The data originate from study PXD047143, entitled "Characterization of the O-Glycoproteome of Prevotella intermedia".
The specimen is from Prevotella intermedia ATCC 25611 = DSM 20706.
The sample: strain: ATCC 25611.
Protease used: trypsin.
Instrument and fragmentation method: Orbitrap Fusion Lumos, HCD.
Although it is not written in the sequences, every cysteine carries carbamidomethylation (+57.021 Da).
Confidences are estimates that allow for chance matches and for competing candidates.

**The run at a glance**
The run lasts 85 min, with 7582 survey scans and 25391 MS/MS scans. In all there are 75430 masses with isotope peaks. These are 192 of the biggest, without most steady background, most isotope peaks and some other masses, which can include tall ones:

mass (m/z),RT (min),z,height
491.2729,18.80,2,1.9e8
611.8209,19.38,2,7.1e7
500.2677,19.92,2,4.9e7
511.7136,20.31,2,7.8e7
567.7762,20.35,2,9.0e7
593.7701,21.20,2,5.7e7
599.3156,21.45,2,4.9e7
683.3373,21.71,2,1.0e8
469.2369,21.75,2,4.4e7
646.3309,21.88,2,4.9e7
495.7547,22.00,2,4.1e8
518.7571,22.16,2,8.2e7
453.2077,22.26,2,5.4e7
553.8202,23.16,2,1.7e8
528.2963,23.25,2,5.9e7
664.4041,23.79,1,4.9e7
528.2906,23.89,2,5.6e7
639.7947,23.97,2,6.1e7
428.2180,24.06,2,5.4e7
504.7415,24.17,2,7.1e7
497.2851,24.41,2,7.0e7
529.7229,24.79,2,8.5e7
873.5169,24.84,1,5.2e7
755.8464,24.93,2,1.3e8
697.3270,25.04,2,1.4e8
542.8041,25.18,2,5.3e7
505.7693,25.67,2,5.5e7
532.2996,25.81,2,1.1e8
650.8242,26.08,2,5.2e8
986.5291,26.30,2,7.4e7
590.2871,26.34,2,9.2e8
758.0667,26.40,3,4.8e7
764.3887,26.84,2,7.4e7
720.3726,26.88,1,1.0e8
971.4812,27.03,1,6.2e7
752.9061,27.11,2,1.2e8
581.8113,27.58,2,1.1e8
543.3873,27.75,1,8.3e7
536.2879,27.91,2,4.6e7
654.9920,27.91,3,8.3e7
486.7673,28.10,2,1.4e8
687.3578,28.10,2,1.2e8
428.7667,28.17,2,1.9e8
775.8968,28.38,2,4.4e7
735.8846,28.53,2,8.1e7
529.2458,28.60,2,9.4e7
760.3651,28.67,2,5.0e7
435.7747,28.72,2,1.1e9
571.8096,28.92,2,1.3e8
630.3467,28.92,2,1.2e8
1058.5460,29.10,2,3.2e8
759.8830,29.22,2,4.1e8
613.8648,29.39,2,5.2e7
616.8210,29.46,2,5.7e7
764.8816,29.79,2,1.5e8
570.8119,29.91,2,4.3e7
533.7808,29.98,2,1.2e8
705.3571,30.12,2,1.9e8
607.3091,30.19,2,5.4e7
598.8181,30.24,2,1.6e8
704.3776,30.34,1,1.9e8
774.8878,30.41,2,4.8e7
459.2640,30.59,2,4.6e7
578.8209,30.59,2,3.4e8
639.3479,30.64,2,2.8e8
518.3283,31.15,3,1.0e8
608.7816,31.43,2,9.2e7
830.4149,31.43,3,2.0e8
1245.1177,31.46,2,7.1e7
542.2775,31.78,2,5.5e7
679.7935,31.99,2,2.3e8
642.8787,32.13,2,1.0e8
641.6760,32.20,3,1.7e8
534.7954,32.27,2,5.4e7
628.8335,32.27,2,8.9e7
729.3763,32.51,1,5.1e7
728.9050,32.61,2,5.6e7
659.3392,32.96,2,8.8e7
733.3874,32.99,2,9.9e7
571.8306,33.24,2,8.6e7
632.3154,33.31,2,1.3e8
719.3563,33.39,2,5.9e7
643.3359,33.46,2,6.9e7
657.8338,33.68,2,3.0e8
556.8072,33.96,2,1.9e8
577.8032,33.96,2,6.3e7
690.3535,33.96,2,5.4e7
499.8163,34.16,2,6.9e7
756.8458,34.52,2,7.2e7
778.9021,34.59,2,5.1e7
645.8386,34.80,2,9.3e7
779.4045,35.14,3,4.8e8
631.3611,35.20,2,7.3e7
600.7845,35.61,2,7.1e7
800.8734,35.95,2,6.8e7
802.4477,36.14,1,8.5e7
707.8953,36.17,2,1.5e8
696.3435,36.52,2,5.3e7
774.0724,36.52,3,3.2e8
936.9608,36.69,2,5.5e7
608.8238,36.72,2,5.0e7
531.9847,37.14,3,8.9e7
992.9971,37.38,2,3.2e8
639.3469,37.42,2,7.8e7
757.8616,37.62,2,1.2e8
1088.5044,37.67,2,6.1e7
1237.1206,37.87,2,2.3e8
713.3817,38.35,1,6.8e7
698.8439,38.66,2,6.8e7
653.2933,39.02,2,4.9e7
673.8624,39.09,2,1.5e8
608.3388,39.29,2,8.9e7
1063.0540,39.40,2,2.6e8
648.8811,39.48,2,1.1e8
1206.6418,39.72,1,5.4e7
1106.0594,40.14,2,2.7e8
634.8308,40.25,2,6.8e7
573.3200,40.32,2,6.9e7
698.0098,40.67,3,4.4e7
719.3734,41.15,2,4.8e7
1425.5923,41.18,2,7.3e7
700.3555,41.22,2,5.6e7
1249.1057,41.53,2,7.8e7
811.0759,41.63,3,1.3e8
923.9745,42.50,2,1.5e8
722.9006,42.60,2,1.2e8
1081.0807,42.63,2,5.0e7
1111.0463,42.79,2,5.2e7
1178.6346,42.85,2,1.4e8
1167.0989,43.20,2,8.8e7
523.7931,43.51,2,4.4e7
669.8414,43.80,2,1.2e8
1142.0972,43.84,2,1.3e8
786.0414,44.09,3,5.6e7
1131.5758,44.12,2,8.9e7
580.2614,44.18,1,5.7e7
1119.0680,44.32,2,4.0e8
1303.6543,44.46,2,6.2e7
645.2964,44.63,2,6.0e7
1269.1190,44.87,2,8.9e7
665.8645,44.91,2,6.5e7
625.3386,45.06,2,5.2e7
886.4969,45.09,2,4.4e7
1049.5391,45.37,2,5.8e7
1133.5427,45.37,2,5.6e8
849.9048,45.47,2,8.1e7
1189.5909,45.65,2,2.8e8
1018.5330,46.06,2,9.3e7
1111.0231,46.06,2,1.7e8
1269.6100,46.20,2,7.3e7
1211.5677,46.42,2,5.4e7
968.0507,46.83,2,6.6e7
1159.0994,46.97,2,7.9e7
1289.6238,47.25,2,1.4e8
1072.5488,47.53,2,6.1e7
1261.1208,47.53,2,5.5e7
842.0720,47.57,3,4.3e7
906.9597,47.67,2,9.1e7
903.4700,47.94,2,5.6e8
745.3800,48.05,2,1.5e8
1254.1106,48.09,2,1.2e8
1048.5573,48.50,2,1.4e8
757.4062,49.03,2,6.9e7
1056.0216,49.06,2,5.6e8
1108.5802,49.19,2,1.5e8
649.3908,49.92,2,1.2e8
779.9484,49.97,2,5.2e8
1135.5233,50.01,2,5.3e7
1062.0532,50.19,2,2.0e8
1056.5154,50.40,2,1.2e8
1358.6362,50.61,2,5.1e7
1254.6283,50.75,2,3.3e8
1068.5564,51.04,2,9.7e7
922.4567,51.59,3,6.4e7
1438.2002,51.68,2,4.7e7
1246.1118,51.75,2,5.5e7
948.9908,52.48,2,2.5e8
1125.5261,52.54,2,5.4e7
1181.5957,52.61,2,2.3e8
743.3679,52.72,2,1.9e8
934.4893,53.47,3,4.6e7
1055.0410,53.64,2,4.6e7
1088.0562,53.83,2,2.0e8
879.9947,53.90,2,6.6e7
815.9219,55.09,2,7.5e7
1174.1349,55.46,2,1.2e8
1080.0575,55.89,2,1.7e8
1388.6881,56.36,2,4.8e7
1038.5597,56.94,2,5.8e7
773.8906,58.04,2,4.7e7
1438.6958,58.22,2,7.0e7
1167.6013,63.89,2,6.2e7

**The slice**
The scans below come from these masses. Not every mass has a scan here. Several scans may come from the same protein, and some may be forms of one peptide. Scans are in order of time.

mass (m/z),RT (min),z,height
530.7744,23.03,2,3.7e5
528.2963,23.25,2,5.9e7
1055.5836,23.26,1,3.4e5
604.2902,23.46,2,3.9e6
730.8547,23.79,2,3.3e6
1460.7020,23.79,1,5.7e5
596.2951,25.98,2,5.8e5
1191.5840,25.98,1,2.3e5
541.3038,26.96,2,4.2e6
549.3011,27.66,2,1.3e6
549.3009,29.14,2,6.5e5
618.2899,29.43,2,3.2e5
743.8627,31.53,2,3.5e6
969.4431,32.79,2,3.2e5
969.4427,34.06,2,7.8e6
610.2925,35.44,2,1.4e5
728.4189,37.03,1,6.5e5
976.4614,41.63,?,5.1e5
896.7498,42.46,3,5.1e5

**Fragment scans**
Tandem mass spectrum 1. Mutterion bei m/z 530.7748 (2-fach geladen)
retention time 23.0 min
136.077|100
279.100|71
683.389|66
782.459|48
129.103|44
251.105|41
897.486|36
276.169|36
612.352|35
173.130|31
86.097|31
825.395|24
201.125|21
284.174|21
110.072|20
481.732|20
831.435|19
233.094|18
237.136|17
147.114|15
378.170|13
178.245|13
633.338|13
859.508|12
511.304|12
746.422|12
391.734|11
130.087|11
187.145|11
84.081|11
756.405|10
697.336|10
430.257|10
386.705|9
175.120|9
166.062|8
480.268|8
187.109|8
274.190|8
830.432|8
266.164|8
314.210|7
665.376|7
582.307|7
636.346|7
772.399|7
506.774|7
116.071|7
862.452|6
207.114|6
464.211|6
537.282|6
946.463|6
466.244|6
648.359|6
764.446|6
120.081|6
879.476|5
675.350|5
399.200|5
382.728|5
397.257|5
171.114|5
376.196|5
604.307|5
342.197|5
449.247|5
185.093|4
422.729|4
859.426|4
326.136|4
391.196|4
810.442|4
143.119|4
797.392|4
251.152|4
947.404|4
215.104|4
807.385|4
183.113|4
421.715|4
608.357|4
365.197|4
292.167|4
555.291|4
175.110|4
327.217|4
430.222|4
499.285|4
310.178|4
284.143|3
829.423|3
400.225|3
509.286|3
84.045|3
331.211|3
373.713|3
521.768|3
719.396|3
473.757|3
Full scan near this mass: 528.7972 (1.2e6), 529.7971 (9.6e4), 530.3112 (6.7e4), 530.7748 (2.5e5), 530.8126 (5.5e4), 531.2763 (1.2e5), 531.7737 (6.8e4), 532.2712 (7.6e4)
Annotation:
y1 147.114
y2 284.174
y3 397.257
y4 511.304
y5 612.352
y6 683.389
y6(2+) 342.197
y7 782.459
y7(2+) 391.734
y8 897.486
y8(2+) 449.247
b2 279.100
b3 378.170
y1-H2O 129.103
y1-NH3 130.087
y2-H2O 266.164
y6-H2O 665.376
y7-H2O 764.446
y7-H2O(2+) 382.728
y8-H2O 879.476
a2 251.105
internal VA-CO 143.119
internal VA 171.114
internal DV-CO 187.109
internal DV 215.104
internal LH 251.152
internal NLH 365.197
internal ATNL 400.225
internal TNLH 466.244
imm(K-NH3) 84.081
imm(L/I) 86.097
imm(H) 110.072
imm(Y) 136.077
Sequences that fit:
#1 YDVATNLHK (high)
Likely interfering peptide: SILINKDTR, 2+, precursor 530.31. Ions: y1 175.120, b2 201.125, y2 276.169, b3 314.210, y3 391.196, y5 633.338, y6 746.422, y7 859.508

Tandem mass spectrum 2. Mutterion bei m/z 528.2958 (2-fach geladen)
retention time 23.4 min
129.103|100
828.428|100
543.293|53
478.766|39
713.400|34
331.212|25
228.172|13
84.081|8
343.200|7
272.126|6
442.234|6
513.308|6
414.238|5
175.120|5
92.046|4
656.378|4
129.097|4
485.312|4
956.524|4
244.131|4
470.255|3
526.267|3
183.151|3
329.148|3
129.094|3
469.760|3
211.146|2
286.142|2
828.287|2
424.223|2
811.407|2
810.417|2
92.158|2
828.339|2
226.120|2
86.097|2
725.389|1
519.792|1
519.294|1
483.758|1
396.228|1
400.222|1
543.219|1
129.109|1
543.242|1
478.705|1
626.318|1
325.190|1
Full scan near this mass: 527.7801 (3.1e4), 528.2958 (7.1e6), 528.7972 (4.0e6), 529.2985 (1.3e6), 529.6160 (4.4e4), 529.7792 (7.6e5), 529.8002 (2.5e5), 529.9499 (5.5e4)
Annotation:
y1 175.120
y3 331.212
y5 543.293
y6 656.378
y7 713.400
y8 828.428
y9 956.524
y9(2+) 478.766
b2 228.172
b3 343.200
b4 400.222
b5 513.308
b7 725.389
y5-NH3 526.267
y8-H2O 810.417
y8-NH3 811.407
y9-H2O(2+) 469.760
y9-NH3(2+) 470.255
b2-NH3 211.146
b3-H2O 325.190
a5 485.312
prec-H2O(2+) 519.294
prec-NH3(2+) 519.792
internal KD 244.131
internal DGV 272.126
internal DGL 286.142
internal KDGL 414.238
imm(K-NH3) 84.081
imm(L/I) 86.097
Sequences that fit:
#1 VKDGLPDGVR (high)

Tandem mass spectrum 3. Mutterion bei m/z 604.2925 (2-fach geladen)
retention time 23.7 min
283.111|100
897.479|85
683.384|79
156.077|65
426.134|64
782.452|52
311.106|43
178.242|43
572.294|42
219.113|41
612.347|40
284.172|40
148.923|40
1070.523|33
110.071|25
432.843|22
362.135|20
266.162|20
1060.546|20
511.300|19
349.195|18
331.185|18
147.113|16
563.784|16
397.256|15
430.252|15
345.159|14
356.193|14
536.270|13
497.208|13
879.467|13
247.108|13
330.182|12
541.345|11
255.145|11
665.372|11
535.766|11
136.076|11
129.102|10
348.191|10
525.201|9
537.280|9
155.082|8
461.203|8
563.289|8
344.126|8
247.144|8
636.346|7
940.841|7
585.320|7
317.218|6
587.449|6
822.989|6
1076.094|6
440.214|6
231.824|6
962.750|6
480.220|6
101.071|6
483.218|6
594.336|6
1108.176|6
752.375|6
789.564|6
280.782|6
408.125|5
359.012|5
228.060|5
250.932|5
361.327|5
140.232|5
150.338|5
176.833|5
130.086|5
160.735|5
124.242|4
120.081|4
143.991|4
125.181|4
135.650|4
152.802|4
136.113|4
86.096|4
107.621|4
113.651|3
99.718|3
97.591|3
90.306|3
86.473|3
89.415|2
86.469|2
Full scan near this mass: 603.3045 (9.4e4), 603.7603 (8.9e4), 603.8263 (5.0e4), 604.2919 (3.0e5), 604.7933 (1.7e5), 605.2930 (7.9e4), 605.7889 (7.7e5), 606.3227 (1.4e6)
Relative to scan 1, this peptide measures about 147.04 Da heavier. Shared peaks include that scan's y1, y2, y3, y4, y5, y6, y7 and y8. Shifted by that mass: that scan's b2 to 426.134 (b3 here), b3 to 525.201 (b4 here).
Annotation:
y1 147.113
y2 284.172
y3 397.256
y4 511.300
y5 612.347
y6 683.384
y7 782.452
y8 897.479
y9 1060.546
b2 311.106
b3 426.134
b4 525.201
y1-H2O 129.102
y1-NH3 130.086
y2-H2O 266.162
y5-H2O 594.336
y6-H2O 665.372
y8-H2O 879.467
b2-CH4SO 247.108
b3-CH4SO 362.135
b3-H2O 408.125
b4-CH4SO 461.203
a2 283.111
a4 497.208
prec-CH4SO(2+) 572.294
imm(L/I) 86.096
imm(H) 110.071
imm(Y) 136.076
Sequences that fit:
#1 M[Oxidation]YDVATNLHK (high)

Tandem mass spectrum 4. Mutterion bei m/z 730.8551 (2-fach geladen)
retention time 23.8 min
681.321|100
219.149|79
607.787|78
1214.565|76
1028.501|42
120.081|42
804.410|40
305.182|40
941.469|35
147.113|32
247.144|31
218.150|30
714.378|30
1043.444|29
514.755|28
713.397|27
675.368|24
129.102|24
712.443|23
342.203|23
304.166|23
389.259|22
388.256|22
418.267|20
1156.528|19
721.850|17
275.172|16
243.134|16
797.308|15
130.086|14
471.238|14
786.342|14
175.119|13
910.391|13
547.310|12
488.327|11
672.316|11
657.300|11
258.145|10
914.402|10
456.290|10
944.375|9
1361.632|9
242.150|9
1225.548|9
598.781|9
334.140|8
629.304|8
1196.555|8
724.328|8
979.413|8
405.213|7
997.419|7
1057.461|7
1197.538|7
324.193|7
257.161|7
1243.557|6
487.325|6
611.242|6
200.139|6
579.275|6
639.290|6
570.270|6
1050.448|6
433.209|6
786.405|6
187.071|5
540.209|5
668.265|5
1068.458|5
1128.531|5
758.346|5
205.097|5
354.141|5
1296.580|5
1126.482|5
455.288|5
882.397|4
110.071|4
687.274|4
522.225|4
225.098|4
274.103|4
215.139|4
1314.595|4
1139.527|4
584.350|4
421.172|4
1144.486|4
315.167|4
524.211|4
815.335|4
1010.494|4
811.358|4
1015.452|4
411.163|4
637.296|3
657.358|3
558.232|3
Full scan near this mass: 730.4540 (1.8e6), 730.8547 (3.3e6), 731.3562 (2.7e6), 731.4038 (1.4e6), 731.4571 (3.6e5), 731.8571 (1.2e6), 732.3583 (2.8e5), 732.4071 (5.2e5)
Annotation:
y1 147.113
y2 218.150
y3 305.182
y4 418.267
y5 547.310
y6 675.368
y7 804.410
y8 941.469
y8(2+) 471.238
y9 1028.501
y9(2+) 514.755
y10(2+) 579.275
y11 1214.565
y11(2+) 607.787
y12 1361.632
y12(2+) 681.321
b2 247.144
b3 304.166
b4 433.209
b6 657.300
b7 786.342
b8 914.402
b9 1043.444
b9(2+) 522.225
b10 1156.528
b11 1243.557
b12 1314.595
y1-H2O 129.102
y1-NH3 130.086
y2-H2O 200.139
y6-H2O 657.358
y7-H2O 786.405
y9-H2O 1010.494
y10-H2O 1139.527
y10-H2O(2+) 570.270
y11-H2O 1196.555
y11-NH3 1197.538
y11-H2O(2+) 598.781
y12-H2O(2+) 672.316
b6-H2O 639.290
b11-H2O 1225.548
b12-H2O 1296.580
a2 219.149
a4 405.213
a6 629.304
a7 758.346
a9 1015.452
a10 1128.531
prec-H2O(2+) 721.850
internal GE 187.071
internal FG 205.097
internal EL-CO 215.139
internal SH 225.098
internal EL 243.134
internal GES 274.103
internal FGE 334.140
internal ESH 354.141
internal GESH 411.163
internal FGES 421.172
internal HEQE 524.211
imm(H) 110.071
imm(F) 120.081
Sequences that fit:
#1 VFGESHEQELSAK (high)

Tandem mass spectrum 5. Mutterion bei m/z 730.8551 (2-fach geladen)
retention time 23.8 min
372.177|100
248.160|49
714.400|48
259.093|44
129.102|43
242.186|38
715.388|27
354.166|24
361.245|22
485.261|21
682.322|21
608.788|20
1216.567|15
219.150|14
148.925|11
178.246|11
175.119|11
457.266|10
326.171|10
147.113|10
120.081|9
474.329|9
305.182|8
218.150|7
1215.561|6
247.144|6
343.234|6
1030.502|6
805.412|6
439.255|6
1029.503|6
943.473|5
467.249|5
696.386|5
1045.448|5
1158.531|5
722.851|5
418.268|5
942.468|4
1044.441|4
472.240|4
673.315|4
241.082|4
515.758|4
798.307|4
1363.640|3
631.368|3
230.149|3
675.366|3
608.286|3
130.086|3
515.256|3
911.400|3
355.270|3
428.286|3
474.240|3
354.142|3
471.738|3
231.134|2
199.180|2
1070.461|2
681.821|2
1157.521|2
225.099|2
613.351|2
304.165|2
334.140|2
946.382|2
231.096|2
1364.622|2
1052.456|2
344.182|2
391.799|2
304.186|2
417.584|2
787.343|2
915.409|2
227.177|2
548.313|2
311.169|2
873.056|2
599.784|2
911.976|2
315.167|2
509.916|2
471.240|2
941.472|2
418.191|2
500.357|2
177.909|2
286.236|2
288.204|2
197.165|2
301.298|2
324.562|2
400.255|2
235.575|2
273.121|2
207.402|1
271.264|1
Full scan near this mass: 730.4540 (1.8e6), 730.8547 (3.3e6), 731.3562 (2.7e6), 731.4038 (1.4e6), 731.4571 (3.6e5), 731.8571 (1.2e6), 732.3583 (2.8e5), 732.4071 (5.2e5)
Same precursor as scan 4 and at about the same time. Recurring here: scan 4's b3, y1, y2, y3, y4, y6, y8 and y8(2+).
Annotation:
y1 147.113
y2 218.150
y3 305.182
y4 418.268
y6 675.366
y8 941.472
y8(2+) 471.240
b2 247.144
b3 304.165
y1-H2O 129.102
y1-NH3 130.086
y4-H2O 400.255
a2 219.150
imm(F) 120.081
Sequences that fit:
#1 VFGESHEQELSAK (fairly high)

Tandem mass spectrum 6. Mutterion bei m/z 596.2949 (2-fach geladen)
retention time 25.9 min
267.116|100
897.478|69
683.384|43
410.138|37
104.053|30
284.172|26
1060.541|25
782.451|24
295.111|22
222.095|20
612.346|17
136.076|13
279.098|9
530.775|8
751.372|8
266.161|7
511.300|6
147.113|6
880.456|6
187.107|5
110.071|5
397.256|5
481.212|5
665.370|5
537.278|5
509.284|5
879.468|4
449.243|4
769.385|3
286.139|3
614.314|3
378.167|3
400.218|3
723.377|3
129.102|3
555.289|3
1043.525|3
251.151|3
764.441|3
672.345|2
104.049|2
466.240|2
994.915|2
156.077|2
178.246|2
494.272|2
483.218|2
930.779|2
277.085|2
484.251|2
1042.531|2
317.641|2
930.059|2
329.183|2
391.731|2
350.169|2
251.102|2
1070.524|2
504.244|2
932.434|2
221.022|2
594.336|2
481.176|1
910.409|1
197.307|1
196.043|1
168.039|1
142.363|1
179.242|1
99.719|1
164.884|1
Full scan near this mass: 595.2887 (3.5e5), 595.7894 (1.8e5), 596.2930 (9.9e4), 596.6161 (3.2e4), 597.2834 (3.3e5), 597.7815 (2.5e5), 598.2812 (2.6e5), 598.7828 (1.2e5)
Compared with scan 3, this peptide measures about 16.00 Da lighter. Shared peaks include scan 3's y2, y3, y4, y5, y6, y7, y8 and y9. Shifted by that mass: that scan's b2 to 295.111, b3 to 410.138.
Annotation:
y1 147.113
y2 284.172
y3 397.256
y4 511.300
y5 612.346
y6 683.384
y7 782.451
y7(2+) 391.731
y8 897.478
y8(2+) 449.243
y9 1060.541
y9(2+) 530.775
b2 295.111
b3 410.138
y1-H2O 129.102
y2-H2O 266.161
y4-NH3 494.272
y5-H2O 594.336
y6-H2O 665.370
y7-H2O 764.441
y8-H2O 879.468
y8-NH3 880.456
y9-H2O 1042.531
y9-NH3 1043.525
a2 267.116
internal YD-CO 251.102
internal LH 251.151
internal YD 279.098
internal DVA 286.139
internal TNL 329.183
internal YDV 378.167
internal ATNL 400.218
internal TNLH 466.240
imm(M) 104.053
imm(H) 110.071
imm(Y) 136.076
Sequences that fit:
#1 MYDVATNLHK (high)

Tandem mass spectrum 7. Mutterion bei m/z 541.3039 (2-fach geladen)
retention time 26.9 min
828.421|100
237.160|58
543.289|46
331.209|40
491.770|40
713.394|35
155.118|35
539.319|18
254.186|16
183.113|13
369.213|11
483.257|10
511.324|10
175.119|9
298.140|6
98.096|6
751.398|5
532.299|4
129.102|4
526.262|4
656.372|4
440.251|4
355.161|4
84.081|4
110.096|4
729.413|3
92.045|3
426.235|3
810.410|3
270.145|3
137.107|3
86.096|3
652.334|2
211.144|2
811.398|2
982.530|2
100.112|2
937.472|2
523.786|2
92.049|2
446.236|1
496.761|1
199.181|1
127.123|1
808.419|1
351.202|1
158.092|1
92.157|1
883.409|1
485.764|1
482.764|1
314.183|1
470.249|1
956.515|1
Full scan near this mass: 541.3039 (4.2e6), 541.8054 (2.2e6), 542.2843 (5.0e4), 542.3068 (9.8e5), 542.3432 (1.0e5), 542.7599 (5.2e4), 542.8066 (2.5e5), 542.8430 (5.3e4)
Against scan 2, this peptide measures about 26.02 Da heavier. Shared peaks include that scan's y1, y3, y5, y6, y7, y8 and y9. Shifted by that mass: scan 2's b2 to 254.186, b3 to 369.213, b4 to 426.235, b5 to 539.319, b7 to 751.398.
Annotation:
y1 175.119
y3 331.209
y4 446.236
y5 543.289
y6 656.372
y7 713.394
y8 828.421
y9 956.515
b2 254.186
b3 369.213
b4 426.235
b5 539.319
b7 751.398
b8 808.419
y1-NH3 158.092
y3-NH3 314.183
y5-NH3 526.262
y8-H2O 810.410
y8-NH3 811.398
y9-NH3(2+) 470.249
b2-NH3 237.160
b3-H2O 351.202
a1 98.096
a5 511.324
prec-H2O(2+) 532.299
internal LP 211.144
imm(K-NH3) 84.081
imm(L/I) 86.096
Sequences that fit:
#1 [Delta:H(2)C(2)]-VKDGLPDGVR (medium)

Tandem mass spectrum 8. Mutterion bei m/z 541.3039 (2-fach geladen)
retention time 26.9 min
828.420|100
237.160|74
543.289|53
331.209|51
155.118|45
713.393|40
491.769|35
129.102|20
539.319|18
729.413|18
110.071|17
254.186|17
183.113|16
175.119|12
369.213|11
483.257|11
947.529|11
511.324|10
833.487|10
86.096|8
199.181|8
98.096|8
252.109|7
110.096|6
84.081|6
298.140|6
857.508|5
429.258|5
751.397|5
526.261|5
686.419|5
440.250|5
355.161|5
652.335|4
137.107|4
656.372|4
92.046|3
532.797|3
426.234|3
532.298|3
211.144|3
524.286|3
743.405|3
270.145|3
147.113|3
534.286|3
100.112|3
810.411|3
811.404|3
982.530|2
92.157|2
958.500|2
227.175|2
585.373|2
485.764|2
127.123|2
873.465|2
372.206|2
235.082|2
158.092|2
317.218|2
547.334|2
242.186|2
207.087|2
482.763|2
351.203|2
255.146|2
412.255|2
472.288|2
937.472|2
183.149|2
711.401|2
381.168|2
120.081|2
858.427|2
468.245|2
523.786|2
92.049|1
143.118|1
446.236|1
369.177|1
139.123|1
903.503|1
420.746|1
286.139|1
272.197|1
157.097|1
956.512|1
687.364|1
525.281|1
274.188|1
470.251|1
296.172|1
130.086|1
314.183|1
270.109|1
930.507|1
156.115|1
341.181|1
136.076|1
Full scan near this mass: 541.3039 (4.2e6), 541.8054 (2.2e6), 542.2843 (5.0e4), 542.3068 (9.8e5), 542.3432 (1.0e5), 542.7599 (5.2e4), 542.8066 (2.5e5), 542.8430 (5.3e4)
Against scan 2, the neutral mass is about 26.02 Da heavier. Recurring here: scan 2's y1, y3, y5, y6, y7, y8 and y9. Moved by the same mass: that scan's b2 to 254.186, b3 to 369.213, b4 to 426.234, b5 to 539.319, b7 to 751.397.
Annotation:
y1 175.119
y2 274.188
y3 331.209
y4 446.236
y5 543.289
y6 656.372
y7 713.393
y8 828.420
y9 956.512
b2 254.186
b3 369.213
b4 426.234
b5 539.319
b7 751.397
y1-NH3 158.092
y3-NH3 314.183
y5-H2O 525.281
y5-NH3 526.261
y8-H2O 810.411
y9-NH3(2+) 470.251
b2-NH3 237.160
b3-H2O 351.203
a1 98.096
a5 511.324
prec-H2O(2+) 532.298
internal GV-CO 129.102
internal GV 157.097
internal LP-CO 183.149
internal LP 211.144
internal PDG 270.109
internal DGL 286.139
internal PDGV 369.177
imm(K-NH3) 84.081
imm(L/I) 86.096
prec-H2O(2+)+i 532.797
Sequences that fit:
#1 [Delta:H(2)C(2)]-VKDGLPDGVR (medium)

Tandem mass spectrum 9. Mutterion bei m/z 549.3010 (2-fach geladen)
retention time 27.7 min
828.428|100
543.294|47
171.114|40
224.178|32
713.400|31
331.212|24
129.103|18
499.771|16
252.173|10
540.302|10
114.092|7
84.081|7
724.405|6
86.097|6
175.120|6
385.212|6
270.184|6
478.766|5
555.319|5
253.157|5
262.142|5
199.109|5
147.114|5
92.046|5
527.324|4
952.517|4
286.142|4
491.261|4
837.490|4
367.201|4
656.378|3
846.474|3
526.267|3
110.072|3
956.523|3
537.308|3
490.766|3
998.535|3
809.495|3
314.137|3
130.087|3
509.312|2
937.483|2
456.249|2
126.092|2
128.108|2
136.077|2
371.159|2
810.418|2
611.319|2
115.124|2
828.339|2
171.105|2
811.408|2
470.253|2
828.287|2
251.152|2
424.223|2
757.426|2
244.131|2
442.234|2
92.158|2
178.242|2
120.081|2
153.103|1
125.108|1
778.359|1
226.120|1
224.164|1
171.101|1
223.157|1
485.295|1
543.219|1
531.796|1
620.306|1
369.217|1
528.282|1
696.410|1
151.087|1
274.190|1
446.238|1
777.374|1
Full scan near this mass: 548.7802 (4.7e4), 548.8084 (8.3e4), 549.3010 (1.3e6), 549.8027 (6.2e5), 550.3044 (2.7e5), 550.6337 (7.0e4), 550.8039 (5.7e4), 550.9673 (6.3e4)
Compared with scan 2, this peptide measures about 42.01 Da heavier. Shared peaks include scan 2's y1, y3, y5, y6, y7, y8, y9 and y9(2+). Moved by the same mass: scan 2's b2 to 270.184, b3 to 385.212, b4 to 442.234, b5 to 555.319.
Annotation:
y1 175.120
y2 274.190
y3 331.212
y4 446.238
y5 543.294
y6 656.378
y7 713.400
y8 828.428
y9 956.523
y9(2+) 478.766
b2 270.184
b3 385.212
b4 442.234
b5 555.319
y5-NH3 526.267
y8-H2O 810.418
y8-NH3 811.408
y9-NH3(2+) 470.253
b2-H2O 252.173
b2-NH3 253.157
b3-H2O 367.201
b4-H2O 424.223
b5-H2O 537.308
a1 114.092
a5 527.324
prec-H2O(2+) 540.302
internal GL 171.114
internal KD 244.131
internal DGL 286.142
imm(K-NH3) 84.081
imm(L/I) 86.097
Sequences that fit:
#1 [Acetyl]-VKDGLPDGVR (medium)

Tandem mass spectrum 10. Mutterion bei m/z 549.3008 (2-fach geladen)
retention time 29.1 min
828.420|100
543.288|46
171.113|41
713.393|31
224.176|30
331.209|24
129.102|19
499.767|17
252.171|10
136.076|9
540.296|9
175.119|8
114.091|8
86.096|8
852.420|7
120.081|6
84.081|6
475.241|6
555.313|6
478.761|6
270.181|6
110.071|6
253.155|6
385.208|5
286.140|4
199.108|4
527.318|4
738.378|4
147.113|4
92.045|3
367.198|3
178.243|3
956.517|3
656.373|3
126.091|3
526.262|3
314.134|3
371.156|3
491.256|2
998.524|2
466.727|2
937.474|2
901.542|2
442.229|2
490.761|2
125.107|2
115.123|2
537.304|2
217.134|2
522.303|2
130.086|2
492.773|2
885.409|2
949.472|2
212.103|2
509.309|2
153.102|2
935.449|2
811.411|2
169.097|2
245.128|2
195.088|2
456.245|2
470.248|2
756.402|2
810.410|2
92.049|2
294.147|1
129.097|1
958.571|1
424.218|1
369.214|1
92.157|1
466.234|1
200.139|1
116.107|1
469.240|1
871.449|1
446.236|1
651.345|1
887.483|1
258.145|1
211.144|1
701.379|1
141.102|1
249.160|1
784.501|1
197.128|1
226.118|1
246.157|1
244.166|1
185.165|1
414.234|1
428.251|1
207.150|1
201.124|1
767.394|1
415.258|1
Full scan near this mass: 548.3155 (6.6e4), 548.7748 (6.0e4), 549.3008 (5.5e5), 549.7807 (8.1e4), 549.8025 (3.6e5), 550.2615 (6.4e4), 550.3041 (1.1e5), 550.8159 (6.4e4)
Compared with scan 2, the neutral mass is about 42.01 Da heavier. The peaks in common include that scan's y1, y3, y5, y6, y7, y8, y9 and y9(2+). Moved by the same mass: scan 2's b2 to 270.181, b3 to 385.208, b4 to 442.229, b5 to 555.313, b7 to 767.394.
Annotation:
y1 175.119
y3 331.209
y4 446.236
y5 543.288
y6 656.373
y7 713.393
y8 828.420
y9 956.517
y9(2+) 478.761
b2 270.181
b3 385.208
b4 442.229
b5 555.313
b7 767.394
y5-NH3 526.262
y8-H2O 810.410
y9-NH3(2+) 470.248
b2-H2O 252.171
b2-NH3 253.155
b3-H2O 367.198
b4-H2O 424.218
b5-H2O 537.304
a1 114.091
a4 414.234
a5 527.318
prec-H2O(2+) 540.296
internal GL 171.113
internal LP 211.144
internal DGL 286.140
imm(K-NH3) 84.081
imm(L/I) 86.096
Sequences that fit:
#1 [Acetyl]-VKDGLPDGVR (medium)

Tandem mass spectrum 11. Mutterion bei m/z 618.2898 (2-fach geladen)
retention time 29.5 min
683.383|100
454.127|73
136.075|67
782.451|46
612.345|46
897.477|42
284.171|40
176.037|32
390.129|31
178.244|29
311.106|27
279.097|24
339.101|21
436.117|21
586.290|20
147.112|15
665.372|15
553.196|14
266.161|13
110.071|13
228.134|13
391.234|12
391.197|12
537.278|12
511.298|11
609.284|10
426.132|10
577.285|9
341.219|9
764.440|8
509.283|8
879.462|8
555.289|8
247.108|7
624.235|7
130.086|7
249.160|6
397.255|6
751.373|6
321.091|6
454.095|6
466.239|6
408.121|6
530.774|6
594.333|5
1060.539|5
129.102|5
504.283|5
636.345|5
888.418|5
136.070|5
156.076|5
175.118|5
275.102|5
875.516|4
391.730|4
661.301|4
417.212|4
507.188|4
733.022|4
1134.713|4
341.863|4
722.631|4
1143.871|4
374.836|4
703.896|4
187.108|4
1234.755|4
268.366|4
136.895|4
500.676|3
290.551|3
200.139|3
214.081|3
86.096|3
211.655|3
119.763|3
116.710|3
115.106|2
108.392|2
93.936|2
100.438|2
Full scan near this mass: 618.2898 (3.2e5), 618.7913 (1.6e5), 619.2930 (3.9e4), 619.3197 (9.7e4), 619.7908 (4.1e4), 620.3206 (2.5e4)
Against scan 3, this peptide measures about 27.99 Da heavier. The peaks in common include that scan's y2, y3, y4, y5, y6, y7, y8 and y9. Shifted by that mass: that scan's b2 to 339.101, b3 to 454.127, b4 to 553.196.
Annotation:
y1 147.112
y2 284.171
y3 397.255
y4 511.298
y5 612.345
y6 683.383
y7 782.451
y7(2+) 391.730
y8 897.477
y9 1060.539
y9(2+) 530.774
b1 176.037
b2 339.101
b3 454.127
b4 553.196
b5 624.235
y1-H2O 129.102
y1-NH3 130.086
y2-H2O 266.161
y5-H2O 594.333
y6-H2O 665.372
y7-H2O 764.440
y8-H2O 879.462
b2-CH4SO 275.102
b2-H2O 321.091
b3-CH4SO 390.129
b3-H2O 436.117
a2 311.106
a3 426.132
prec-CH4SO(2+) 586.290
prec-H2O(2+) 609.284
internal NL-CO 200.139
internal NL 228.134
internal YD 279.097
internal TNLH 466.239
imm(L/I) 86.096
imm(H) 110.071
imm(Y) 136.075
Sequences that fit:
#1 [Formyl]-M[Oxidation]YDVATNLHK (fairly high)

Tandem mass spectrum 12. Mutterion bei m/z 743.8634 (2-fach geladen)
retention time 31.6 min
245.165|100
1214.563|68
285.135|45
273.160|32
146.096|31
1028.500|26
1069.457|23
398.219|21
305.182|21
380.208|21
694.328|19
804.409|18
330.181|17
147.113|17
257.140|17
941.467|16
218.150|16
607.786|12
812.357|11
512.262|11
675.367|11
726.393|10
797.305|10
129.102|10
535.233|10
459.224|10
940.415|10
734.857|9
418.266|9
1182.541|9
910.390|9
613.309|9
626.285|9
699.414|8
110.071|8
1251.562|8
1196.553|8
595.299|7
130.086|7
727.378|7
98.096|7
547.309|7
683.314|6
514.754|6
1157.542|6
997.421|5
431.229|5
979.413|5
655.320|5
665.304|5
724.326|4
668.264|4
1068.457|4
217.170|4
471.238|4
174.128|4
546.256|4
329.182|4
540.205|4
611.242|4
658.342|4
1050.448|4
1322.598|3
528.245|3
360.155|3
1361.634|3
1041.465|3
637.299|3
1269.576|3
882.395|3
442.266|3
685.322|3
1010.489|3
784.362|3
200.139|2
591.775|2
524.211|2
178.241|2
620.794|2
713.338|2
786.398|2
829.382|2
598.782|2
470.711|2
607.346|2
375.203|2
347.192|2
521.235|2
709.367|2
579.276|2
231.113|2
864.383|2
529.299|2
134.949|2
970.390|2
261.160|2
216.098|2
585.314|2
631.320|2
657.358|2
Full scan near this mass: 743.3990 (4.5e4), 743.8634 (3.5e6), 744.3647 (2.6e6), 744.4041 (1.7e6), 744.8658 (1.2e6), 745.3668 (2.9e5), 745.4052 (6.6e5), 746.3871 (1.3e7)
Annotation:
y1 147.113
y2 218.150
y3 305.182
y4 418.266
y5 547.309
y6 675.367
y7 804.409
y8 941.467
y8(2+) 471.238
y9 1028.500
y9(2+) 514.754
y10 1157.542
y10(2+) 579.276
y11 1214.563
y11(2+) 607.786
y12 1361.634
b2 273.160
b3 330.181
b4 459.224
b5 546.256
b6 683.314
b7 812.357
b8 940.415
b8(2+) 470.711
b9 1069.457
b9(2+) 535.233
b10 1182.541
b10(2+) 591.775
b11 1269.576
y1-H2O 129.102
y1-NH3 130.086
y2-H2O 200.139
y5-H2O 529.299
y6-H2O 657.358
y6-NH3 658.342
y6-H2O(2+) 329.182
y7-H2O 786.398
y9-H2O 1010.489
y11-H2O 1196.553
y11-H2O(2+) 598.782
b5-H2O 528.245
b6-H2O 665.304
b11-H2O 1251.562
b11-H2O(2+) 626.285
b12-H2O 1322.598
a1 98.096
a2 245.165
a4 431.229
a6 655.320
a7 784.362
a9 1041.465
prec-H2O(2+) 734.857
internal HEQE 524.211
imm(H) 110.071
Sequences that fit:
#1 [Delta:H(2)C(2)]-VFGESHEQELSAK (low)

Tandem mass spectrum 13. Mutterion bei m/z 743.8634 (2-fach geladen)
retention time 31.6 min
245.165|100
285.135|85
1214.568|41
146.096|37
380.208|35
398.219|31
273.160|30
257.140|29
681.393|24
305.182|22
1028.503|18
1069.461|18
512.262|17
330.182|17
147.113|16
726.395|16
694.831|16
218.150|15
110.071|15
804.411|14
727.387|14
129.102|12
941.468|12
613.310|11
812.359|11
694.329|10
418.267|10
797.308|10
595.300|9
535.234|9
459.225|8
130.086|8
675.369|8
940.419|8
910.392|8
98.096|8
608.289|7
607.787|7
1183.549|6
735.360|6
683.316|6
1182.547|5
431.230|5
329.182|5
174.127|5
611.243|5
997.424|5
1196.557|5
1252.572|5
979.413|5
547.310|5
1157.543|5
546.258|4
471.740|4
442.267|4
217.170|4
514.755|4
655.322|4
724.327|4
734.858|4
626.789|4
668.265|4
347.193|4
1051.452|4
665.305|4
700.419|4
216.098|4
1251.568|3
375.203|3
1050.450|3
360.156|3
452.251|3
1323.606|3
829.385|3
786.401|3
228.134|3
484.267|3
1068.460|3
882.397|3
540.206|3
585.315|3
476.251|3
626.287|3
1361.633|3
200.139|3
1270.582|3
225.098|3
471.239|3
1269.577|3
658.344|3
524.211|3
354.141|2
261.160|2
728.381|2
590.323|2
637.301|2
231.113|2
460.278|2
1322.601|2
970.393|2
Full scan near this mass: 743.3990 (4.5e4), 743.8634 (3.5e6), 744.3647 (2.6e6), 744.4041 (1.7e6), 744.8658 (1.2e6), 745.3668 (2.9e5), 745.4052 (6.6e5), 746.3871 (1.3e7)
Compared with scan 4, this peptide measures about 26.02 Da heavier. The peaks in common include scan 4's y7, y8, y8(2+), y9, y9(2+), y11, y11(2+) and y12. Moved by the same mass: that scan's b2 to 273.160, b3 to 330.182, b4 to 459.225, b6 to 683.316, b7 to 812.359.
Annotation:
y1 147.113
y2 218.150
y3 305.182
y4 418.267
y5 547.310
y6 675.369
y7 804.411
y8 941.468
y8(2+) 471.239
y9 1028.503
y9(2+) 514.755
y10 1157.543
y11 1214.568
y11(2+) 607.787
y12 1361.633
b2 273.160
b3 330.182
b4 459.225
b5 546.258
b6 683.316
b7 812.359
b8 940.419
b9 1069.461
b9(2+) 535.234
b10 1182.547
b11 1269.577
y1-H2O 129.102
y1-NH3 130.086
y2-H2O 200.139
y6-NH3 658.344
y6-H2O(2+) 329.182
y7-H2O 786.401
y11-H2O 1196.557
b6-H2O 665.305
b9-H2O 1051.452
b11-H2O 1251.568
b11-H2O(2+) 626.287
b12-H2O 1322.601
a1 98.096
a2 245.165
a4 431.230
a6 655.322
prec-H2O(2+) 734.858
internal SH 225.098
internal ESH 354.141
internal HEQE 524.211
imm(H) 110.071
y11(2+)+i 608.289
b11-H2O(2+)+i 626.789
prec-H2O(2+)+i 735.360
b10+i 1183.549
b11-H2O+i 1252.572
b11+i 1270.582
b12-H2O+i 1323.606
Sequences that fit:
#1 [Delta:H(2)C(2)]-VFGESHEQELSAK (low)

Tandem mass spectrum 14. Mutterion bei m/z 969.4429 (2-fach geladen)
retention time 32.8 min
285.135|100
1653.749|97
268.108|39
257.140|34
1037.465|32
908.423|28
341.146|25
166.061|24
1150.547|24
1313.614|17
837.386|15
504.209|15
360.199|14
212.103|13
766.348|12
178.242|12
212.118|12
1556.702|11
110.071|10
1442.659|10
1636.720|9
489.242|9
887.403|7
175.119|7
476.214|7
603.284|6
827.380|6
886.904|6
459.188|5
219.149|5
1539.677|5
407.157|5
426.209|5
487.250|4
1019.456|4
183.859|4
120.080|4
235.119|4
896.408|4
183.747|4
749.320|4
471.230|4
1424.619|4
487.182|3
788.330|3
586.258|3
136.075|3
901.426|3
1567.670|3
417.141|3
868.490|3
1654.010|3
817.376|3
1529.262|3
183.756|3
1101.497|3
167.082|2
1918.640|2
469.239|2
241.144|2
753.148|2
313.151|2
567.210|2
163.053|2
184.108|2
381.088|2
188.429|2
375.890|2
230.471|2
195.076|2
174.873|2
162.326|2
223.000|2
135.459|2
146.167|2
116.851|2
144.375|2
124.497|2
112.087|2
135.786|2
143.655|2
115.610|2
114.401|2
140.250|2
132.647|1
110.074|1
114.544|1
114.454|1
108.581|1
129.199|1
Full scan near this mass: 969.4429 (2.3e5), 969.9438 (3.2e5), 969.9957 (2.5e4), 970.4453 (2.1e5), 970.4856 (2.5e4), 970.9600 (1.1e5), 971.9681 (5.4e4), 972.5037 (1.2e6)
Annotation:
y1 175.119
y3 360.199
y4 489.242
y5 603.284
y6 766.348
y7 837.386
y8 908.423
y9 1037.465
y10 1150.547
y11 1313.614
y12 1442.659
y13 1556.702
y14 1653.749
y14(2+) 827.380
b2 285.135
b6 788.330
b7 901.426
b9 1101.497
y4-H2O 471.230
y5-NH3 586.258
y6-NH3 749.320
y9-H2O 1019.456
y13-NH3 1539.677
y14-NH3 1636.720
y15-H2O(2+) 886.904
y15-NH3(2+) 887.403
a2 257.140
internal PN-CO 184.108
internal PN 212.103
internal HP 235.119
internal PNE 341.146
internal NEY 407.157
internal PNEY 504.209
imm(H) 110.071
imm(R-NH3) 112.087
imm(F) 120.080
imm(Y) 136.075
Sequences that fit:
#1 FHPNEYIEAAYNEGQR (high)

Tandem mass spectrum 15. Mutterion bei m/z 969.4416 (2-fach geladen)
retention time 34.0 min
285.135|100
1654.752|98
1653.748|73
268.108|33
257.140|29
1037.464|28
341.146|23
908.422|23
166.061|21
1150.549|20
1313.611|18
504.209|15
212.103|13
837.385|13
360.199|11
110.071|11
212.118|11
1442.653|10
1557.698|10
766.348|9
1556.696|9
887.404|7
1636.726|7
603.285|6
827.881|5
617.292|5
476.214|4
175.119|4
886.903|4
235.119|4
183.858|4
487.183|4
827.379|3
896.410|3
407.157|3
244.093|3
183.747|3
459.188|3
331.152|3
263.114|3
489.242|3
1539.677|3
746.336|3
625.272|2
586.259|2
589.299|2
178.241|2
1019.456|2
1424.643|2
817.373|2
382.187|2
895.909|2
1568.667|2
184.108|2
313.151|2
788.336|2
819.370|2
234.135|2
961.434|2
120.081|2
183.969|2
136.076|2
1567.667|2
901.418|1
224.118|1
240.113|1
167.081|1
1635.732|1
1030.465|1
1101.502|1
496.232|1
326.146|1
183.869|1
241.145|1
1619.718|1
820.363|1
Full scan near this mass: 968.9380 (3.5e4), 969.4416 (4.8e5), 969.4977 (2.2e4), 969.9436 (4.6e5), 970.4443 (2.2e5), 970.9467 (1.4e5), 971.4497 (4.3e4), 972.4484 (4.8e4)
Same precursor as scan 14. The peaks in common include that scan's y8, y9, y10, y11, y12, y13, y14 and y14(2+).
Annotation:
y1 175.119
y3 360.199
y4 489.242
y5 603.285
y6 766.348
y7 837.385
y8 908.422
y9 1037.464
y10 1150.549
y11 1313.611
y12 1442.653
y13 1556.696
y14 1653.748
y14(2+) 827.379
y15(2+) 895.909
b2 285.135
b3 382.187
b4 496.232
b5 625.272
b6 788.336
b7 901.418
b8 1030.465
b9 1101.502
y5-NH3 586.259
y7-H2O 819.370
y7-NH3 820.363
y9-H2O 1019.456
y12-H2O 1424.643
y13-NH3 1539.677
y14-NH3 1636.726
y15-H2O(2+) 886.903
a2 257.140
internal PN-CO 184.108
internal PN 212.103
internal HP 235.119
internal NE 244.093
internal PNE 341.146
internal NEY 407.157
internal PNEY 504.209
internal PNEYI 617.292
internal PNEYIE 746.336
imm(H) 110.071
imm(F) 120.081
imm(Y) 136.076
y14(2+)+i 827.881
y15-H2O(2+)+i 887.404
y15(2+)+i 896.410
y13+i 1557.698
y14+i 1654.752
Sequences that fit:
#1 FHPNEYIEAAYNEGQR (high)

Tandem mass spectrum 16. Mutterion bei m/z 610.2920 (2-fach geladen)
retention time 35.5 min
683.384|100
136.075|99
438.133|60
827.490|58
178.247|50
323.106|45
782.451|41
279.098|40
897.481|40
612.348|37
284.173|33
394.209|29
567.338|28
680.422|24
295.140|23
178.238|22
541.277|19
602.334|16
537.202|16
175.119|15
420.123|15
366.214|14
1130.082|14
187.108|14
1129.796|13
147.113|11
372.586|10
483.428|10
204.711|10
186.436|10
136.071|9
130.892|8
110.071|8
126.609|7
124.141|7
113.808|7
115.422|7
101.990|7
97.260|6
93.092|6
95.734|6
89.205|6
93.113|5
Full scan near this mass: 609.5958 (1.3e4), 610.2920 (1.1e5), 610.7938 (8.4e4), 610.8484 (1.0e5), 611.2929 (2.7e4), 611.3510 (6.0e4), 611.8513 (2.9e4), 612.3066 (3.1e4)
Relative to scan 11, the neutral mass is about 16.00 Da lighter. Shared peaks include scan 11's y1, y2, y5, y6, y7 and y8. Shifted by that mass: that scan's b2 to 323.106, b3 to 438.133, b4 to 537.202.
Annotation:
y1 147.113
y2 284.173
y5 612.348
y6 683.384
y7 782.451
y8 897.481
b2 323.106
b3 438.133
b4 537.202
b3-H2O 420.123
internal YD 279.098
imm(H) 110.071
imm(Y) 136.075
Sequences that fit:
#1 [Formyl]-MYDVATNLHK (low)

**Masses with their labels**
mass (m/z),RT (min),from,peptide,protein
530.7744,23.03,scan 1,YDVATNLHK,Pyridoxal phosphate homeostasis protein (A0A2D3LL77)
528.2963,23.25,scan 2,VKDGLPDGVR,Pyridoxal phosphate homeostasis protein (A0A2D3LL77)
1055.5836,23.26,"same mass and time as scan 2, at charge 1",VKDGLPDGVR,Pyridoxal phosphate homeostasis protein (A0A2D3LL77)
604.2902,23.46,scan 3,M[Oxidation]YDVATNLHK,Pyridoxal phosphate homeostasis protein (A0A2D3LL77)
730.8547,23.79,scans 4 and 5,VFGESHEQELSAK,Pyridoxal phosphate homeostasis protein (A0A2D3LL77)
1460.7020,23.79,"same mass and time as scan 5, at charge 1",VFGESHEQELSAK,Pyridoxal phosphate homeostasis protein (A0A2D3LL77)
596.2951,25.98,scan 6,MYDVATNLHK,Pyridoxal phosphate homeostasis protein (A0A2D3LL77)
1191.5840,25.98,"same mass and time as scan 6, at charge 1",MYDVATNLHK,Pyridoxal phosphate homeostasis protein (A0A2D3LL77)
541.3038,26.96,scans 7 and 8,[Delta:H(2)C(2)]-VKDGLPDGVR (uncertain),"Pyridoxal phosphate homeostasis protein (A0A2D3LL77), if the peptide is right"
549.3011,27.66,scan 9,[Acetyl]-VKDGLPDGVR (uncertain),"Pyridoxal phosphate homeostasis protein (A0A2D3LL77), if the peptide is right"
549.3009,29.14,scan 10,[Acetyl]-VKDGLPDGVR (uncertain),"Pyridoxal phosphate homeostasis protein (A0A2D3LL77), if the peptide is right"
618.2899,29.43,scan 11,[Formyl]-M[Oxidation]YDVATNLHK,Pyridoxal phosphate homeostasis protein (A0A2D3LL77)
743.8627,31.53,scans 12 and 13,[Delta:H(2)C(2)]-VFGESHEQELSAK (uncertain),"Pyridoxal phosphate homeostasis protein (A0A2D3LL77), if the peptide is right"
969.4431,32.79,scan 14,FHPNEYIEAAYNEGQR,Pyridoxal phosphate homeostasis protein (A0A2D3LL77)
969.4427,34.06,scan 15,FHPNEYIEAAYNEGQR,Pyridoxal phosphate homeostasis protein (A0A2D3LL77)
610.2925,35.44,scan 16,[Formyl]-MYDVATNLHK (uncertain),"Pyridoxal phosphate homeostasis protein (A0A2D3LL77), if the peptide is right"
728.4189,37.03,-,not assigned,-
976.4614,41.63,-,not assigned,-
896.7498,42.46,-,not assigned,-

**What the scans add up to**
- Scans 1, 2, 3, 4, 5, 6, 11, 14 and 15: 5 peptides of Pyridoxal phosphate homeostasis protein (CTM46_08025, A0A2D3LL77). These scans cover residues 1-20 and 27-55 of its 223 residues. Scans 7, 8, 9, 10, 12, 13 and 16 may belong here too.